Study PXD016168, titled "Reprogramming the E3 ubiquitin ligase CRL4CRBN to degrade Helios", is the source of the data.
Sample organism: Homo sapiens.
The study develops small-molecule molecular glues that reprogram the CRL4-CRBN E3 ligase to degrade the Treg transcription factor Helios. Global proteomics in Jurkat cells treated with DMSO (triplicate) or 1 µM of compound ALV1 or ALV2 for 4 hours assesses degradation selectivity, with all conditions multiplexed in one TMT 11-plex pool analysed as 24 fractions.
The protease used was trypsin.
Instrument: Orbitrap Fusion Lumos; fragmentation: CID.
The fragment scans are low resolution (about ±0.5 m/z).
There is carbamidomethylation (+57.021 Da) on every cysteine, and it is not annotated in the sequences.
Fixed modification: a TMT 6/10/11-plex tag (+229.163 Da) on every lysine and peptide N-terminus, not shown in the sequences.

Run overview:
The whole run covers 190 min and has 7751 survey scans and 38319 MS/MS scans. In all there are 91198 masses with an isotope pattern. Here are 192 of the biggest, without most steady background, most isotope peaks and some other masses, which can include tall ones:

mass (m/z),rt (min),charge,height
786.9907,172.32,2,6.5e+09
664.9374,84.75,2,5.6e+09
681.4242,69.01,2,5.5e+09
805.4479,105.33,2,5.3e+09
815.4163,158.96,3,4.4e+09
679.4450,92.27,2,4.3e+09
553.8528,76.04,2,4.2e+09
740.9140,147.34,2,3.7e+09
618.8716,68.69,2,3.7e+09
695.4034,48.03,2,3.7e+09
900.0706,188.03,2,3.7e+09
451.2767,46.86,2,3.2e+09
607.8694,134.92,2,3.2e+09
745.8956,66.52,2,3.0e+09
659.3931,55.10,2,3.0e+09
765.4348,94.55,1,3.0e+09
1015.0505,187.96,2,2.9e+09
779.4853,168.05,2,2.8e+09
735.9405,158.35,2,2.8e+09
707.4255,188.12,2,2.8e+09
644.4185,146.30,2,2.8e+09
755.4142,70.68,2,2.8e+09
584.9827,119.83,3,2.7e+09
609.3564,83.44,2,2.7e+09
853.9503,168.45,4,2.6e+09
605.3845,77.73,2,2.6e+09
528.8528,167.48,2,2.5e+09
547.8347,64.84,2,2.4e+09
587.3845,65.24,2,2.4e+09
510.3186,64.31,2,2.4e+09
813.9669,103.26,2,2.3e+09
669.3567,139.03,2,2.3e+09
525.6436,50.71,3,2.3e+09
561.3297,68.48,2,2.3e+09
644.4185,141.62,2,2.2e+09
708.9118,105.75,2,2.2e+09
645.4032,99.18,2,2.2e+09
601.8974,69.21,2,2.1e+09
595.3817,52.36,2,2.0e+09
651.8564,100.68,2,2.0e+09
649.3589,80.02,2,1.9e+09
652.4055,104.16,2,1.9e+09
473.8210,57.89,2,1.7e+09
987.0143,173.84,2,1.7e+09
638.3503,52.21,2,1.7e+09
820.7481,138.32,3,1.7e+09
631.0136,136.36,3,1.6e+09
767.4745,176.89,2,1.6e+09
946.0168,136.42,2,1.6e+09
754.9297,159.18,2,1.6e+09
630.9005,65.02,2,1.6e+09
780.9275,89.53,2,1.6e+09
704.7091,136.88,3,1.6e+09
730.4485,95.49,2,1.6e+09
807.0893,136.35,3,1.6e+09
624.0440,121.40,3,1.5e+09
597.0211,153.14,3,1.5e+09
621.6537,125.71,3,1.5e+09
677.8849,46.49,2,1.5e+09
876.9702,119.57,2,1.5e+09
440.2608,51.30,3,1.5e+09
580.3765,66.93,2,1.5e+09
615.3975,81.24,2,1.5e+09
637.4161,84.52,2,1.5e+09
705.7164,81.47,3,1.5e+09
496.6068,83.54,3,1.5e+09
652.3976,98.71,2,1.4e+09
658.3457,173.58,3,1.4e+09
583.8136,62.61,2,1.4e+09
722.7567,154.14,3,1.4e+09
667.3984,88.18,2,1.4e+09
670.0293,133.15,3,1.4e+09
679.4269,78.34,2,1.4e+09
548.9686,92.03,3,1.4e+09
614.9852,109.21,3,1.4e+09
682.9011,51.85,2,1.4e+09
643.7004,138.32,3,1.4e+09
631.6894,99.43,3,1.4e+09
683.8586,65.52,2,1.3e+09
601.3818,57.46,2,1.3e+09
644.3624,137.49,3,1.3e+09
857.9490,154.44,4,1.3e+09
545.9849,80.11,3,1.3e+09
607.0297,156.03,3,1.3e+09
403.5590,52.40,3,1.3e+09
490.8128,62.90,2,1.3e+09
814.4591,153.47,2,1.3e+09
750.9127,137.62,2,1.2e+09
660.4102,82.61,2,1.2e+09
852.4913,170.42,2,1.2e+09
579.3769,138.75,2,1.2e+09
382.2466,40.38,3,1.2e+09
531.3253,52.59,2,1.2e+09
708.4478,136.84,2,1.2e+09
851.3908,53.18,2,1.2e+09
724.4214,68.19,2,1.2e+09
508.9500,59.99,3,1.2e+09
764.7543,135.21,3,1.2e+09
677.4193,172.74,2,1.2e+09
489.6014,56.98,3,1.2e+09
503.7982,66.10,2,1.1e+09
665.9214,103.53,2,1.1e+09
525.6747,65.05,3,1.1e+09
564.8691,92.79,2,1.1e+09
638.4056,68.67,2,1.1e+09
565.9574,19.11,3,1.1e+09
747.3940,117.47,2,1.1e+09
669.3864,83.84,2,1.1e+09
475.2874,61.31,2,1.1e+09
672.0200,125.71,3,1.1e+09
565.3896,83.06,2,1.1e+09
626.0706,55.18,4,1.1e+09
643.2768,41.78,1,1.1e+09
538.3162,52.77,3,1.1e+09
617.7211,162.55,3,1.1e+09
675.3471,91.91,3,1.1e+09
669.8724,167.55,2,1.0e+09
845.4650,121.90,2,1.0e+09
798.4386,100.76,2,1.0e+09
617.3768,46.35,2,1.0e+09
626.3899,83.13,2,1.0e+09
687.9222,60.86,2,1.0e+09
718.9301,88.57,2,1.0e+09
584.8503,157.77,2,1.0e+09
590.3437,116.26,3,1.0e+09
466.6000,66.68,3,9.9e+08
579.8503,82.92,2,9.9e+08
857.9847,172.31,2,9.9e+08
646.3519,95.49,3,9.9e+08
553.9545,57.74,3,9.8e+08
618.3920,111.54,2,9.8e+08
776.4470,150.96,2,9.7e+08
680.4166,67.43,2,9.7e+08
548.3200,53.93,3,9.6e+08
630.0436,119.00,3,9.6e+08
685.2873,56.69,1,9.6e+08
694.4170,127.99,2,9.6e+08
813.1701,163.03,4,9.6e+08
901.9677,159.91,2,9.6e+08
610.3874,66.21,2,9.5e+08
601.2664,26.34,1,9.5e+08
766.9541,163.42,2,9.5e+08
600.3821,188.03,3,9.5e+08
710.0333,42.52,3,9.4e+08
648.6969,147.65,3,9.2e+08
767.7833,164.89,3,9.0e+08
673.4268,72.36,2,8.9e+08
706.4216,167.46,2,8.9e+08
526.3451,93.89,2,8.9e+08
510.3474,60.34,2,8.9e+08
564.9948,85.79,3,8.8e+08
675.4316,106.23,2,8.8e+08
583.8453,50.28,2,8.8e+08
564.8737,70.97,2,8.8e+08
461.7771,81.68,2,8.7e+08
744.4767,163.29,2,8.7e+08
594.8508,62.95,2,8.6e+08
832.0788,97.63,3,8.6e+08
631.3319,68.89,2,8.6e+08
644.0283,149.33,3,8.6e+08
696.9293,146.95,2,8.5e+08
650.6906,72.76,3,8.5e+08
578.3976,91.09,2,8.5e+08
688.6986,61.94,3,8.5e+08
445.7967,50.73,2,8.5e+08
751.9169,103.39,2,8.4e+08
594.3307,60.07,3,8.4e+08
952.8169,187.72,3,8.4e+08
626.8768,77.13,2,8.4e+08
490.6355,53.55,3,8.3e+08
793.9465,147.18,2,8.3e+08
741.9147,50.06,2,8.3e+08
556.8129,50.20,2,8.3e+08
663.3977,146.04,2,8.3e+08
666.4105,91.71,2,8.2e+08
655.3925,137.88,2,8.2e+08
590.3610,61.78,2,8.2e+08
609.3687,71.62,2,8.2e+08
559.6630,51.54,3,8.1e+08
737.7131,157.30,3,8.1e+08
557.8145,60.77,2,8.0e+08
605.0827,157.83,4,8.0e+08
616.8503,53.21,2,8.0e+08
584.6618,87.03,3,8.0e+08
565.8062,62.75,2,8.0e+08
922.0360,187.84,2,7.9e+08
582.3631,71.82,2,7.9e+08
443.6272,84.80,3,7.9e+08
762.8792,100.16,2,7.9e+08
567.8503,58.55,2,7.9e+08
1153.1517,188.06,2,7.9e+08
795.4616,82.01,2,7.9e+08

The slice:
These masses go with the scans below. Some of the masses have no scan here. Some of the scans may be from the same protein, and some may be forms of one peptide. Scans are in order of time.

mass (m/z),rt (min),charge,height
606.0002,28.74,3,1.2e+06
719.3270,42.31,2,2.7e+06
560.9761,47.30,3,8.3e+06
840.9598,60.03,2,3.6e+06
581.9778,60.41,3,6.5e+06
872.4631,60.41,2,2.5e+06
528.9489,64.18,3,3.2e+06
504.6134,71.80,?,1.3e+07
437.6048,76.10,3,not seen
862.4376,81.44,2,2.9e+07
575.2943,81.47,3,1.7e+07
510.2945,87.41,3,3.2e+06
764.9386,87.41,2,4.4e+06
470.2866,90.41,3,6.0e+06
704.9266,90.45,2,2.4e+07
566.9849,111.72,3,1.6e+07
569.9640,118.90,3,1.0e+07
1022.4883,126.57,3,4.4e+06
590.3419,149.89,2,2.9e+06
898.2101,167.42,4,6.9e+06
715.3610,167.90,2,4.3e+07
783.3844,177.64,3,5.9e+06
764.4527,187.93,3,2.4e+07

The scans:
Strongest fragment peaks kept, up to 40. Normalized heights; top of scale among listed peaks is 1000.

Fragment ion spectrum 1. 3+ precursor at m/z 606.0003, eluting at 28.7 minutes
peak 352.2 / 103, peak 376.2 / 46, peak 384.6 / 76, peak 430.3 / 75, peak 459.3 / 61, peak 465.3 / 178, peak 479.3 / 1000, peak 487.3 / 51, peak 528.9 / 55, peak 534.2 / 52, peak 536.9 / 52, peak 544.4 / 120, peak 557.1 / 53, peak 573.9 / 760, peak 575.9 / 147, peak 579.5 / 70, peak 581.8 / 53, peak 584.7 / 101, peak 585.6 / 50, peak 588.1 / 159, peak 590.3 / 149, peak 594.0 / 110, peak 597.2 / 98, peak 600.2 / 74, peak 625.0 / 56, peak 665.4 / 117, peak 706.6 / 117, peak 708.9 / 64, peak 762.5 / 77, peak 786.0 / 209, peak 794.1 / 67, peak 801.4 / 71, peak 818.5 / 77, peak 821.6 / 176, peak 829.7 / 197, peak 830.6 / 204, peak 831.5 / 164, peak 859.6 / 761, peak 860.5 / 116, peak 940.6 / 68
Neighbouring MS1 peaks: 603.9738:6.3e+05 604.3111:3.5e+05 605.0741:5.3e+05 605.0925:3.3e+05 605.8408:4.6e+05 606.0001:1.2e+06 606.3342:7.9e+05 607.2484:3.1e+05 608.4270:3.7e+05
Peptide matches:
1. GLSGPCRPPPPPQAR: 99%
Fragment ions: [(479.3, "b7^2"), (859.6, "y8"), (786.0, "b13^2"), (821.6, "b14^2"), (544.4, "b4"), (665.4, "y6 or y12^2"), (860.5, "y8+i"), (762.5, "y7"), (430.3, "y8^2"), (600.2, "precursor-H2O^3"), (801.4, "b6"), (940.6, "b7-NH3"), (708.9, "y13^2"), (459.3, "a3"), (625.0, "b10^2"), (487.3, "b3")]

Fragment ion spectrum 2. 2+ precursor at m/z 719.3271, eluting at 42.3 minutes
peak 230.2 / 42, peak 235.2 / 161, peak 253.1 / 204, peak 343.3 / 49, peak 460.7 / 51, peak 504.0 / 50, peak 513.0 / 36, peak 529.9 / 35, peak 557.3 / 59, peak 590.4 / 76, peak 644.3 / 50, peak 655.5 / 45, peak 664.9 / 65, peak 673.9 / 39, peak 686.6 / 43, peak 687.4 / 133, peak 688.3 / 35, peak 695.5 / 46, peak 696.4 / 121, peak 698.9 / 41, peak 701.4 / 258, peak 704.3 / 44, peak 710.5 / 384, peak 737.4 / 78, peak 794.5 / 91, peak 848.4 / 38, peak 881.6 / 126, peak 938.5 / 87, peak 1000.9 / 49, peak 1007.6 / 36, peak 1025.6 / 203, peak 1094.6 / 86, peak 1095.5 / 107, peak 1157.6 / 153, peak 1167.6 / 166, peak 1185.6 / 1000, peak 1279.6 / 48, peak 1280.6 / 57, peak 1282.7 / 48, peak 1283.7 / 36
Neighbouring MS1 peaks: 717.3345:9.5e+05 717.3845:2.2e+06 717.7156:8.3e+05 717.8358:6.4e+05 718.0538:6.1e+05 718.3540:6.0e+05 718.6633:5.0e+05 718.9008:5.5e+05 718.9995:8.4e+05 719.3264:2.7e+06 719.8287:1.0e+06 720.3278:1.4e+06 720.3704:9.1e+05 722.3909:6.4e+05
Peptide matches:
1. ISCFGSGSCPH: 99%
Fragment ions: [(1185.6, "b9"), (710.5, "precursor-H2O^2"), (701.4, "y7"), (253.1, "y2"), (1025.6, "b8"), (1167.6, "b9-H2O"), (235.2, "y2-H2O"), (1157.6, "a9"), (881.6, "b6"), (1095.5, "y10"), (794.5, "b5"), (938.5, "b7"), (737.4, "b4"), (590.4, "b3"), (557.3, "y5"), (644.3, "y6"), (343.3, "b1"), (1282.7, "b10"), (848.4, "y8"), (1007.6, "b8-H2O"), (1283.7, "b10+i")]

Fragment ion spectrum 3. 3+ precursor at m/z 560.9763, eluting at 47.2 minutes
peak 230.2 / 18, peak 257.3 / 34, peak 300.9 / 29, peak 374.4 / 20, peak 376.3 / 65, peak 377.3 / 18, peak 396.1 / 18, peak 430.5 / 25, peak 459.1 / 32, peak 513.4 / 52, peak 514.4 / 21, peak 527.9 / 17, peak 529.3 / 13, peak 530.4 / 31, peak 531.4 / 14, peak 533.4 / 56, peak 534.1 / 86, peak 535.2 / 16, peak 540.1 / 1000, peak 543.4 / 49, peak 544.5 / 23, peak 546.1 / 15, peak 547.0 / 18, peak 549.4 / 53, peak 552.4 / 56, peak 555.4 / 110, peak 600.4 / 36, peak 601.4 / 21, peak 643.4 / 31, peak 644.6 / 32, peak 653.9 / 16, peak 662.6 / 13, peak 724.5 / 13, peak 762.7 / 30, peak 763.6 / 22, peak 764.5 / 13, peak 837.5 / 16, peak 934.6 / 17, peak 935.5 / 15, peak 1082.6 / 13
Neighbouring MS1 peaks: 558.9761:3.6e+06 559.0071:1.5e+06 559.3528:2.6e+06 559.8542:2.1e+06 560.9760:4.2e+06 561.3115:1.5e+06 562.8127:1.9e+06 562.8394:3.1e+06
Peptide matches:
1. NSVLM[Oxidation]SGFSHK: 99%
Fragment ions: [(555.4, "precursor-H2O^3"), (376.3, "y1"), (513.4, "y2"), (600.4, "y3"), (257.3, "y2^2"), (644.6, "b10-H2O^2"), (530.4, "b3"), (643.4, "b4"), (300.9, "y3^2"), (430.5, "b6-H2O^2"), (514.4, "y2+i"), (374.4, "y4^2"), (377.3, "y1+i"), (934.6, "b7"), (531.4, "b3+i")]

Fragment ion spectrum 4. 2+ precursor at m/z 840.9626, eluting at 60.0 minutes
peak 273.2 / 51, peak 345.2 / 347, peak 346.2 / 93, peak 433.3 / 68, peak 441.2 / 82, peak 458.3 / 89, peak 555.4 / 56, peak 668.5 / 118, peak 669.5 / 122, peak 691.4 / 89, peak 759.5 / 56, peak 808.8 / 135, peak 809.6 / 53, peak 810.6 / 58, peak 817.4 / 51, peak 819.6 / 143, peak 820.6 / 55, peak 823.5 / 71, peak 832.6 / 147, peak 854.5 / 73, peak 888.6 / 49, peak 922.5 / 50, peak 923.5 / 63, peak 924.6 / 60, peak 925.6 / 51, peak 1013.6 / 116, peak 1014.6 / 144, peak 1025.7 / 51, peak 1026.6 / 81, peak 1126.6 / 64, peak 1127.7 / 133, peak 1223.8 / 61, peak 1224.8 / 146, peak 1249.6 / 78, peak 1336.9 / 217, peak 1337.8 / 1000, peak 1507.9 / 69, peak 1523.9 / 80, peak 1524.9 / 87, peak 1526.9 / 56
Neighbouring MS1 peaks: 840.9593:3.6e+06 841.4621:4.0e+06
Peptide matches:
1. DPITTAGQPLPGER: 90%
Fragment ions: [(345.2, "b1"), (1336.9, "y13"), (668.5, "y6"), (1013.6, "b8"), (458.3, "y4"), (441.2, "y4-NH3"), (1126.6, "y11"), (1223.8, "b10"), (810.6, "b6-H2O"), (555.4, "b3"), (1025.7, "y10")]

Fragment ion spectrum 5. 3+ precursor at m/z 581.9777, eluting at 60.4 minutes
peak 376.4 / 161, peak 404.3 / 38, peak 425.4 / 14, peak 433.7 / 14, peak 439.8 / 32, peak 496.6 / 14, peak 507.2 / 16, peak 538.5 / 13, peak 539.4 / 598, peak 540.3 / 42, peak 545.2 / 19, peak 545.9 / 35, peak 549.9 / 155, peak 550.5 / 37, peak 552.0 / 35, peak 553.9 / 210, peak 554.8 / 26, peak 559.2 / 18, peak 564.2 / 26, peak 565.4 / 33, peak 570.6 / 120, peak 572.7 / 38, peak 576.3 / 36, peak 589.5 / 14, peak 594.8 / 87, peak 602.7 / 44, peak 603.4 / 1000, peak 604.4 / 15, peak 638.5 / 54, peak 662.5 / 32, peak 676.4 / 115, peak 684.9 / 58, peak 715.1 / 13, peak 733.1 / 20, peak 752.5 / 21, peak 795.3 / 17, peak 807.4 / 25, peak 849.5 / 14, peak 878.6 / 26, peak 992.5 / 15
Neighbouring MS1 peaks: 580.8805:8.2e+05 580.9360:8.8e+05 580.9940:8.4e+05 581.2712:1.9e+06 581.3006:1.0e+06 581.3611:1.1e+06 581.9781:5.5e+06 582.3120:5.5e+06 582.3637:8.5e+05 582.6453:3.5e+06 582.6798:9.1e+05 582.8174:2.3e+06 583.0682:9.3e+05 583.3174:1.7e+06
Peptide matches:
1. EAM[Oxidation]VMANNVYK: 95%
Fragment ions: [(603.4, "b9^2"), (539.4, "y2"), (553.9, "b8^2"), (376.4, "y1"), (676.4, "b4"), (638.5, "y3"), (540.3, "y2+i"), (404.3, "b5^2"), (439.8, "b6^2"), (878.6, "b6"), (807.4, "b5"), (752.5, "y4"), (992.5, "b7")]

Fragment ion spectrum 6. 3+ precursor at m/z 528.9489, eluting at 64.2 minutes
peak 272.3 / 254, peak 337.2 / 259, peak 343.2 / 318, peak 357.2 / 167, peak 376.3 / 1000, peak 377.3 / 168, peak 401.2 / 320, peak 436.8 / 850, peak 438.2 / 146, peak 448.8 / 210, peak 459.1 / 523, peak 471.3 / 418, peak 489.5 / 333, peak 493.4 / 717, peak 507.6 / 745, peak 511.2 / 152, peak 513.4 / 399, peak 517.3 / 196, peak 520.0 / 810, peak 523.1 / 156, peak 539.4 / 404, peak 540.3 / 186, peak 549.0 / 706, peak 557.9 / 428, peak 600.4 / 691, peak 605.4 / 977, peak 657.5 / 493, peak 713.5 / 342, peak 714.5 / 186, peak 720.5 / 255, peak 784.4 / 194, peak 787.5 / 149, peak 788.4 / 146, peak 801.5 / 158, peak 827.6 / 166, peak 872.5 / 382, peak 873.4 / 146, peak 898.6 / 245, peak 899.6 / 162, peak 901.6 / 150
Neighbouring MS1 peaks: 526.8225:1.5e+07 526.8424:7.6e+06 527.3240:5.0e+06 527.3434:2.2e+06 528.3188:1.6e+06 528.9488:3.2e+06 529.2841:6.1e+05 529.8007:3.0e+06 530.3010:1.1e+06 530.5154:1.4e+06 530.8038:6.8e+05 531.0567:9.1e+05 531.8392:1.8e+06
Peptide matches:
1. WQEQALEQAPR: 99%
Fragment ions: [(436.8, "b5^2"), (493.4, "b6^2"), (549.0, "b7-H2O^2"), (600.4, "y5"), (657.5, "b9^2"), (557.9, "b7^2"), (471.3, "y4"), (872.5, "b5"), (713.5, "y6"), (343.2, "y3"), (337.2, "b3^2"), (272.3, "y2"), (784.4, "y7 or b4-NH3"), (714.5, "y6+i"), (357.2, "y6^2"), (801.5, "b4"), (523.1, "precursor-H2O^3"), (873.4, "b5+i")]

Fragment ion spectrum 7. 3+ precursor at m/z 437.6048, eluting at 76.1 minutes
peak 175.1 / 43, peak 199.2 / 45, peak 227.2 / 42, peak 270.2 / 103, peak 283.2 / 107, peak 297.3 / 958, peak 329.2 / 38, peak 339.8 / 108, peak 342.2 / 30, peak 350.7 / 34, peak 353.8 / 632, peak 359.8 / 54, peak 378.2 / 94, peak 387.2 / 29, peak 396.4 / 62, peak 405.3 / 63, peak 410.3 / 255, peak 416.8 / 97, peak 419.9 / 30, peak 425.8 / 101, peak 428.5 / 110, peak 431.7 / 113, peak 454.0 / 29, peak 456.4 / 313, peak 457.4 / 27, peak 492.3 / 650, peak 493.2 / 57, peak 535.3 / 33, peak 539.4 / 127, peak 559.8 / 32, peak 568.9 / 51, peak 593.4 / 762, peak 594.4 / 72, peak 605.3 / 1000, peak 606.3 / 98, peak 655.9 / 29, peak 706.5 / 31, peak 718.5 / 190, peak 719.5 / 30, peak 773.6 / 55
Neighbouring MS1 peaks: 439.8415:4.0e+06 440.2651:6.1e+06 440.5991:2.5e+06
Peptide matches:
1. LIHILSTER: 99%
Fragment ions: [(605.3, "y5"), (297.3, "b3^2"), (593.4, "b3"), (492.3, "y4"), (353.8, "b4^2"), (456.4, "b2"), (410.3, "b5^2"), (718.5, "y6"), (431.7, "precursor-H2O^3"), (428.5, "y7^2"), (606.3, "y5+i"), (594.4, "b3+i"), (405.3, "y3"), (493.2, "y4+i"), (359.8, "y6^2"), (568.9, "b8^2"), (175.1, "y1"), (350.7, "y6-H2O^2"), (706.5, "b4"), (719.5, "y6+i"), (387.2, "y3-H2O"), (454.0, "b6^2"), (457.4, "b2+i")]

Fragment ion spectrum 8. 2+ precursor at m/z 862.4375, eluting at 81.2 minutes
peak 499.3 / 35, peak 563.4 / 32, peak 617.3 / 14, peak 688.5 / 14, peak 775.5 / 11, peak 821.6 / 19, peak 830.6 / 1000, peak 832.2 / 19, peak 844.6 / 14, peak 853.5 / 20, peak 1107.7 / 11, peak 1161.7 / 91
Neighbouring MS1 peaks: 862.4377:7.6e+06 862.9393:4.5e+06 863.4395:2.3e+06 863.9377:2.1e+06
Peptide matches:
1. CGGIASGLTDQLM[Oxidation]R: 90%
Fragment ions: [(1161.7, "b10"), (563.4, "y4"), (688.5, "b5"), (775.5, "b6")]

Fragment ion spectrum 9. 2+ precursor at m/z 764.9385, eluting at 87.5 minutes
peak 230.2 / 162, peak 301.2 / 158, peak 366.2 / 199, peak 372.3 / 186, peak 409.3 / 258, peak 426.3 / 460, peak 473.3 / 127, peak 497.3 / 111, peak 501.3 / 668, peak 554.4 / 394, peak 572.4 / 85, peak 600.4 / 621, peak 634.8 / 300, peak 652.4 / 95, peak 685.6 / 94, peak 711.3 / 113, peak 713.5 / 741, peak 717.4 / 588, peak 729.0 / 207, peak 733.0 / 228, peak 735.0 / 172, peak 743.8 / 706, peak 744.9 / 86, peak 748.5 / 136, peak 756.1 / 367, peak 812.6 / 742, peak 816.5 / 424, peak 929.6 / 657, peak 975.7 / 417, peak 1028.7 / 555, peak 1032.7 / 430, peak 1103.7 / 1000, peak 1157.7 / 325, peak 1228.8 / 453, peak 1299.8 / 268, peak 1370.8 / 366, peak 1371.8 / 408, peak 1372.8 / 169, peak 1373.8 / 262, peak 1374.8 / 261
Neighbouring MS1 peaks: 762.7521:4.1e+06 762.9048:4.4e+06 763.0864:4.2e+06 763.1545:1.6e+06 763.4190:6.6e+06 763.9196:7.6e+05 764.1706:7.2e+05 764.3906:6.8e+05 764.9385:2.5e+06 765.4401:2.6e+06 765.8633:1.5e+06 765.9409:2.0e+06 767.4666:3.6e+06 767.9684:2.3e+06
Peptide matches:
1. AAEVLVYGAPPGR: 99%
Fragment ions: [(1103.7, "b9"), (812.6, "b6"), (713.5, "b5"), (501.3, "b3"), (929.6, "y9"), (600.4, "b4"), (717.4, "y7"), (1028.7, "y10"), (426.3, "y4"), (1228.8, "y12"), (1032.7, "b8"), (816.5, "y8"), (975.7, "b7"), (554.4, "y6"), (756.1, "precursor-H2O^2"), (1157.7, "y11"), (372.3, "b2"), (301.2, "b1"), (473.3, "a3"), (497.3, "y5"), (685.6, "a5"), (572.4, "a4")]

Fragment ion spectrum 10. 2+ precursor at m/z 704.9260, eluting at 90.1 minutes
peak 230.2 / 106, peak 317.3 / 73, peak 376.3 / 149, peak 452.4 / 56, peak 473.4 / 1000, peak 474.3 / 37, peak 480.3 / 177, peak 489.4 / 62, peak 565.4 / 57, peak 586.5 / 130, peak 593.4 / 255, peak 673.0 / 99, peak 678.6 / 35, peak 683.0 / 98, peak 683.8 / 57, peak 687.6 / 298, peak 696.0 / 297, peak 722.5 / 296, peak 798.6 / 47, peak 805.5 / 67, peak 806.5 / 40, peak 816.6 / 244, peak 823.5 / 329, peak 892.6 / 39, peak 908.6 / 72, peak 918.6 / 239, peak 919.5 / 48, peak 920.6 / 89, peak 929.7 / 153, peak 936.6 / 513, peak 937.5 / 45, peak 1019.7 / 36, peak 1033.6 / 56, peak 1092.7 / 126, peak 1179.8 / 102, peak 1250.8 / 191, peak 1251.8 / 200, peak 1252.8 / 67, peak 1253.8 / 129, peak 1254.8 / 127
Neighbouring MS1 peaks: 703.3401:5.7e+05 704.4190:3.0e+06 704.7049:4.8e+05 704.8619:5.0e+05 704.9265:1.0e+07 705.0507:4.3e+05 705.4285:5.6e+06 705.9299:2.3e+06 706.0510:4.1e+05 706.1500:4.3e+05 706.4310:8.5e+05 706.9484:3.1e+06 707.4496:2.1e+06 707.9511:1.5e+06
Peptide matches:
1. SYIETLPK: 99%
Fragment ions: [(473.4, "y2"), (936.6, "b6"), (823.5, "b5"), (687.6, "y4"), (696.0, "precursor-H2O^2"), (722.5, "b4"), (593.4, "b3"), (816.6, "y5"), (918.6, "b6-H2O"), (480.3, "b2"), (929.7, "y6"), (376.3, "y1"), (586.5, "y3"), (1092.7, "y7"), (317.3, "b1"), (908.6, "a6"), (805.5, "b5-H2O"), (565.4, "a3"), (452.4, "a2"), (1033.6, "b7"), (919.5, "b6-H2O+i"), (798.6, "y5-H2O"), (937.5, "b6+i"), (474.3, "y2+i")]

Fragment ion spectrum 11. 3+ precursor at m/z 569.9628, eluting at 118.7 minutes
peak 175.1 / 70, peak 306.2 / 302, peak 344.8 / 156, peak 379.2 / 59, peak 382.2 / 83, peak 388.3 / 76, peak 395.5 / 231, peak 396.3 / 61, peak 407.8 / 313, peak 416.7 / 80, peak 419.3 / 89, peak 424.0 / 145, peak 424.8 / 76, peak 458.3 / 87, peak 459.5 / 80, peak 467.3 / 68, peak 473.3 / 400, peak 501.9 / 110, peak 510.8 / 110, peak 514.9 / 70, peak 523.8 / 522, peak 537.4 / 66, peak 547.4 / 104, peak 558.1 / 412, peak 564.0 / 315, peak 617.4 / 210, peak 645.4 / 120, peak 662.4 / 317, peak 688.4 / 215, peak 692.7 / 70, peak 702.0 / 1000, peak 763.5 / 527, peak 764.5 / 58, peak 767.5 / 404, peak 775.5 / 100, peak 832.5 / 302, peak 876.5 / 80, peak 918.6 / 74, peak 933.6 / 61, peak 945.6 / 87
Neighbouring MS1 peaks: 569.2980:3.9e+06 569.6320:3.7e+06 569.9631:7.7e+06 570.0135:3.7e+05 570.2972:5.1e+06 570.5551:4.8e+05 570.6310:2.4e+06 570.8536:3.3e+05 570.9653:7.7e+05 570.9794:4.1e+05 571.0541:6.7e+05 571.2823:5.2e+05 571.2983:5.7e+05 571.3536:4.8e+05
Relative to scan 8, the neutral mass is about 15.99 Da lighter. Recurring here: that scan's b5 and b6. Moved by the same mass: that scan's y4 to 547.4.
Peptide matches:
1. CGGIASGLTDQLMR: 99%
Fragment ions: [(702.0, "b12^2"), (763.5, "y6"), (523.8, "b9^2"), (767.5, "b13^2"), (473.3, "b8^2"), (662.4, "y5"), (564.0, "precursor-H2O^3"), (407.8, "b7-H2O^2"), (832.5, "b7"), (306.2, "y2"), (688.4, "b5"), (617.4, "b4"), (344.8, "b5^2"), (645.4, "b11^2 or y5-NH3"), (510.8, "y9^2"), (501.9, "y9-H2O^2"), (547.4, "y4"), (775.5, "b6"), (419.3, "y3"), (945.6, "b8"), (458.3, "y8-H2O^2"), (382.2, "y6^2"), (416.7, "b7^2"), (876.5, "y7"), (388.3, "b6^2"), (514.9, "b9-H2O^2"), (175.1, "y1"), (467.3, "y8^2"), (537.4, "y10-H2O^2"), (933.6, "y8"), (764.5, "y6+i")]

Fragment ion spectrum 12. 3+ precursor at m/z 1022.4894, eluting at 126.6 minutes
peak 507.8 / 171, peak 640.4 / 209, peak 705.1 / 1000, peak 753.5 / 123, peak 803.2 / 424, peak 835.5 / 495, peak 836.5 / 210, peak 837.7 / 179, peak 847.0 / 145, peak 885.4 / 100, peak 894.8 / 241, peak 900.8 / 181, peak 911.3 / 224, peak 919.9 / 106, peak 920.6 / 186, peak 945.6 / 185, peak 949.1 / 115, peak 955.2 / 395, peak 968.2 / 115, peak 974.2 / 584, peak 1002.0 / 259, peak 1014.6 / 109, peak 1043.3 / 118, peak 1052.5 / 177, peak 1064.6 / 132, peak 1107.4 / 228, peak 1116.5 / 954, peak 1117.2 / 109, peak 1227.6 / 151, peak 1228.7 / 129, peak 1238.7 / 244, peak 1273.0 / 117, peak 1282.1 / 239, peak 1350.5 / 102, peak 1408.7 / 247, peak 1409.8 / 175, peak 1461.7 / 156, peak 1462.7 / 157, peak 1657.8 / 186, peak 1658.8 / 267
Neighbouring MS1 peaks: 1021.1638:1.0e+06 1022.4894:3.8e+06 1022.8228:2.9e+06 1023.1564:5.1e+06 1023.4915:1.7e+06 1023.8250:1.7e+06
Peptide matches:
1. ERPGSEEPPAEPVSFYTQPFSHYGQ: 99%
Fragment ions: [(705.1, "b11^2"), (1116.5, "b18^2"), (974.2, "b24^3"), (835.5, "y7"), (803.2, "b13^2"), (955.2, "b23^3"), (1002.0, "b16^2"), (1408.7, "b11"), (1282.1, "b21^2"), (1107.4, "b18-H2O^2"), (911.3, "b15-H2O^2"), (836.5, "y7+i"), (640.4, "b10^2"), (1657.8, "y14"), (945.6, "y8-H2O"), (900.8, "b22^3"), (1052.5, "b17^2"), (1409.8, "b11+i"), (507.8, "b7^2"), (1462.7, "y12+i"), (1461.7, "y12"), (1227.6, "y10"), (1064.6, "y9"), (1228.7, "y10+i"), (753.5, "b12^2"), (1043.3, "b17-H2O^2"), (1014.6, "b7"), (919.9, "b15^2"), (1350.5, "b22^2"), (885.4, "b6")]

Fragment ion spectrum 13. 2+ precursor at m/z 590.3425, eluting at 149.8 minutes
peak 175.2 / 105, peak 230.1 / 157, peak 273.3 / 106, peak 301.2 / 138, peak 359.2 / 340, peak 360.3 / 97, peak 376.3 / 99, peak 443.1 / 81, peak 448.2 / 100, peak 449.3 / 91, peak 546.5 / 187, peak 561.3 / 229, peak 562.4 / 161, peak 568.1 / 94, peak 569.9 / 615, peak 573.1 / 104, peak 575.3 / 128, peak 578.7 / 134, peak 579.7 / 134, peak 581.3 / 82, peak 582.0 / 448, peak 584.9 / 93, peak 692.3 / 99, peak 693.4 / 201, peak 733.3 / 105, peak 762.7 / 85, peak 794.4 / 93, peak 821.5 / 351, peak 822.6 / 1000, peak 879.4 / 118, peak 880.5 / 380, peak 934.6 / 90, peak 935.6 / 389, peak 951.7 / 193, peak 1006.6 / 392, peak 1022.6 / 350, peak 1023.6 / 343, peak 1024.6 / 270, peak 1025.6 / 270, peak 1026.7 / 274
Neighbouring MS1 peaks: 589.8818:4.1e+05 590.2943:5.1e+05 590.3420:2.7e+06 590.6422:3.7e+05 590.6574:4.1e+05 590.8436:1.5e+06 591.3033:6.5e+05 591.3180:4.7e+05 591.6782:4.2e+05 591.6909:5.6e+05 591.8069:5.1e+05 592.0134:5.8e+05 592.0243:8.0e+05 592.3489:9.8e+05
Peptide matches:
1. AFLMELAR: 99%
Fragment ions: [(821.5, "b5"), (359.2, "y3"), (561.3, "b3"), (301.2, "b1"), (879.4, "y7"), (273.3, "a1"), (175.2, "y1"), (448.2, "b2"), (692.3, "b4"), (360.3, "y3+i"), (934.6, "b6"), (581.3, "precursor-H2O^2")]

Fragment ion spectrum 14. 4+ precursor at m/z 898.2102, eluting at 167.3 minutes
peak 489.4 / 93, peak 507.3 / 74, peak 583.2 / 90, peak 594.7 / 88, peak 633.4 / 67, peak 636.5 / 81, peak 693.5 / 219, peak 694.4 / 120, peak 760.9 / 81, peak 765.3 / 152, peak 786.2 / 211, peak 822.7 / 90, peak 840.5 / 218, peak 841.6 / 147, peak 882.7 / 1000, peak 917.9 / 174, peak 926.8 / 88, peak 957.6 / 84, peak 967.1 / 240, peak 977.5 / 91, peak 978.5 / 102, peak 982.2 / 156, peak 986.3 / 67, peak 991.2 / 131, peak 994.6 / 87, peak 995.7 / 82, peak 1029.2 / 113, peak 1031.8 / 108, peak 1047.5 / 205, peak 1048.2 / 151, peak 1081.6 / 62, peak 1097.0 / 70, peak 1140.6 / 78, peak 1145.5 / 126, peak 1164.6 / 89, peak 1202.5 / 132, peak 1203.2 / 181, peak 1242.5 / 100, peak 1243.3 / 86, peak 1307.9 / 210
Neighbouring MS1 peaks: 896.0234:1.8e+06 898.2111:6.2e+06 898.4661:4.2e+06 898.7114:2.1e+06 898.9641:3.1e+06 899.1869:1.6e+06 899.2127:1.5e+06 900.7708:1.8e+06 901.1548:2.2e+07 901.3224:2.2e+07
Peptide matches:
1. GVM[Oxidation]TTGSDIGFSVIQAHDVQNPLHFGEMK: 99%
Fragment ions: [(693.5, "y4"), (840.5, "y5"), (1047.5, "y16^2"), (841.6, "y5+i"), (1202.5, "b21^2"), (1145.5, "b20^2"), (694.4, "y4+i"), (1031.8, "b18^2"), (489.4, "y6^2 or y2-H2O"), (977.5, "y6"), (1164.6, "b10"), (926.8, "y14^2"), (594.7, "y8^2"), (994.6, "b8"), (636.5, "y3"), (507.3, "y2"), (1097.0, "y17^2"), (986.3, "y25^3")]

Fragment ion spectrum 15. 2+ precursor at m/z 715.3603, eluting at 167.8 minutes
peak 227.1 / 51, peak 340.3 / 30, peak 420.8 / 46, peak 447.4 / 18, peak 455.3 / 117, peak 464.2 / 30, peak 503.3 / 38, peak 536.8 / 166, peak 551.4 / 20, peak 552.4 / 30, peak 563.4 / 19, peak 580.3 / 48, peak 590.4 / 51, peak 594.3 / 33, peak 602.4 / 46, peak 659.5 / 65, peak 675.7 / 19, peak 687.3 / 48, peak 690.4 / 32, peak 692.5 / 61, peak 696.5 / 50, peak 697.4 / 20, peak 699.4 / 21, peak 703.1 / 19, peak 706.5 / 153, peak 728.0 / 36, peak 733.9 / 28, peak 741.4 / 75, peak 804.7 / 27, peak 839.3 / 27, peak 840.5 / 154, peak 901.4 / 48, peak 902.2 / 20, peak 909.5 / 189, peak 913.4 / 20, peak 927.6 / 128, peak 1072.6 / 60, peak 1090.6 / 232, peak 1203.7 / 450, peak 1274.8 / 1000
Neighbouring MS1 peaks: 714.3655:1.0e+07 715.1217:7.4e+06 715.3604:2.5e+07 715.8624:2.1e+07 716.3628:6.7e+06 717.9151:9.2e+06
Peptide matches:
1. GFCFVSYLAH: 99%
Fragment ions: [(1274.8, "b9"), (1203.7, "b8"), (1090.6, "b7"), (909.5, "b6-H2O"), (840.5, "b5"), (706.5, "precursor-H2O^2"), (927.6, "b6"), (741.4, "b4"), (1072.6, "b7-H2O"), (590.4, "y5"), (227.1, "y2"), (503.3, "y4"), (594.3, "b3"), (340.3, "y3")]

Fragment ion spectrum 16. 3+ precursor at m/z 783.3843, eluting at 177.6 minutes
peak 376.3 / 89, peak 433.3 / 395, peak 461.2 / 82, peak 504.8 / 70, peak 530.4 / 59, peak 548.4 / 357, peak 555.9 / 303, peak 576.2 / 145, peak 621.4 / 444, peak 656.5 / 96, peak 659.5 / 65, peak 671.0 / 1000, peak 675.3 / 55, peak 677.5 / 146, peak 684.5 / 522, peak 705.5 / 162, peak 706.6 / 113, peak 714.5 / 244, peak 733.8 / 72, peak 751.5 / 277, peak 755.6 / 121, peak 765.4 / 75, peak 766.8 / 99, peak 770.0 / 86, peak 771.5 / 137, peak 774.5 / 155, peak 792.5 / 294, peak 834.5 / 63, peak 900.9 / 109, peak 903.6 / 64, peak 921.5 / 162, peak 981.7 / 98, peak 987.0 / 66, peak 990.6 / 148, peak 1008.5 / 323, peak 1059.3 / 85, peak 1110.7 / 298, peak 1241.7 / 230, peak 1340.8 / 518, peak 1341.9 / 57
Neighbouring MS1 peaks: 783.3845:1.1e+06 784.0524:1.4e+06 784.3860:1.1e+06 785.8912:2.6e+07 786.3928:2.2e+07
Peptide matches:
1. LQFDTFEMVSEDEDGK: 99%
Fragment ions: [(671.0, "b9^2"), (684.5, "y10^2"), (1340.8, "b9"), (621.4, "b8^2"), (433.3, "y2"), (548.4, "y3"), (1008.5, "y7"), (555.9, "b7^2"), (1110.7, "b7"), (792.5, "y5"), (714.5, "b10^2"), (1241.7, "b8"), (921.5, "y6"), (705.5, "a4 or b10-H2O^2"), (774.5, "y5-H2O"), (990.6, "y7-H2O"), (677.5, "y4"), (900.9, "b13^2"), (981.7, "b6"), (376.3, "y1"), (770.0, "b11-H2O^2"), (461.2, "y6^2"), (504.8, "y7^2"), (987.0, "b15^2"), (659.5, "y4-H2O"), (903.6, "y6-H2O"), (834.5, "b5"), (530.4, "y3-H2O"), (1341.9, "b9+i"), (675.3, "y10-H2O^2")]

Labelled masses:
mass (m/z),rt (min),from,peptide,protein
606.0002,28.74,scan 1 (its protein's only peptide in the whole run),GLSGPCRPPPPPQAR,STK17A (rests on one peptide)
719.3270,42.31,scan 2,ISCFGSGSCPH,BIRC6
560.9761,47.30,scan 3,NSVLM[Oxidation]SGFSHK,AMPD2
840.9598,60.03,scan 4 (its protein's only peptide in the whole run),DPITTAGQPLPGER,LCOR (rests on one peptide)
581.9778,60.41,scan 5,EAM[Oxidation]VMANNVYK,ANAPC7
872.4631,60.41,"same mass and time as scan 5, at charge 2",EAM[Oxidation]VMANNVYK,ANAPC7
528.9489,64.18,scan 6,WQEQALEQAPR,TPRN
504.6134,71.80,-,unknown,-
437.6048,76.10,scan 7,LIHILSTER,BIRC6
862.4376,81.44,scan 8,CGGIASGLTDQLM[Oxidation]R,TIAL1
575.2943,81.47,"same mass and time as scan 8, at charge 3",CGGIASGLTDQLM[Oxidation]R,TIAL1
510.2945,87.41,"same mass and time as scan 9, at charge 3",AAEVLVYGAPPGR,TPRN
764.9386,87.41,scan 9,AAEVLVYGAPPGR,TPRN
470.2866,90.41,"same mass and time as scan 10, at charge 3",SYIETLPK,NAP1L4
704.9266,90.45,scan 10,SYIETLPK,NAP1L4
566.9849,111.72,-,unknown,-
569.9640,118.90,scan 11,CGGIASGLTDQLMR,TIAL1
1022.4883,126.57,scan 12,ERPGSEEPPAEPVSFYTQPFSHYGQ,RNPEP
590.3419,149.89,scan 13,AFLMELAR,DNTT
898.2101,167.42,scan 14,GVM[Oxidation]TTGSDIGFSVIQAHDVQNPLHFGEMK,NUP210
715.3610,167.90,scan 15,GFCFVSYLAH,RNPEP
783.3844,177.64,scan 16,LQFDTFEMVSEDEDGK,BIRC6
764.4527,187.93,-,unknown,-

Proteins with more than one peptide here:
- Scans 2, 7 and 16: 3 peptides of Dual E2 ubiquitin-conjugating enzyme/E3 ubiquitin-protein ligase BIRC6 (BIRC6, Q9NR09). These scans cover residues 388-398, 2815-2823 and 4535-4550 of its 4857 residues.
- Scans 6 and 9: 2 peptides of Taperin (TPRN, Q4KMQ1). These scans cover residues 120-132 and 671-681 of its 711 residues.
- Scans 12 and 15: 2 peptides of Aminopeptidase B (RNPEP, Q9H4A4). These scans cover residues 96-120 and 417-426 of its 650 residues.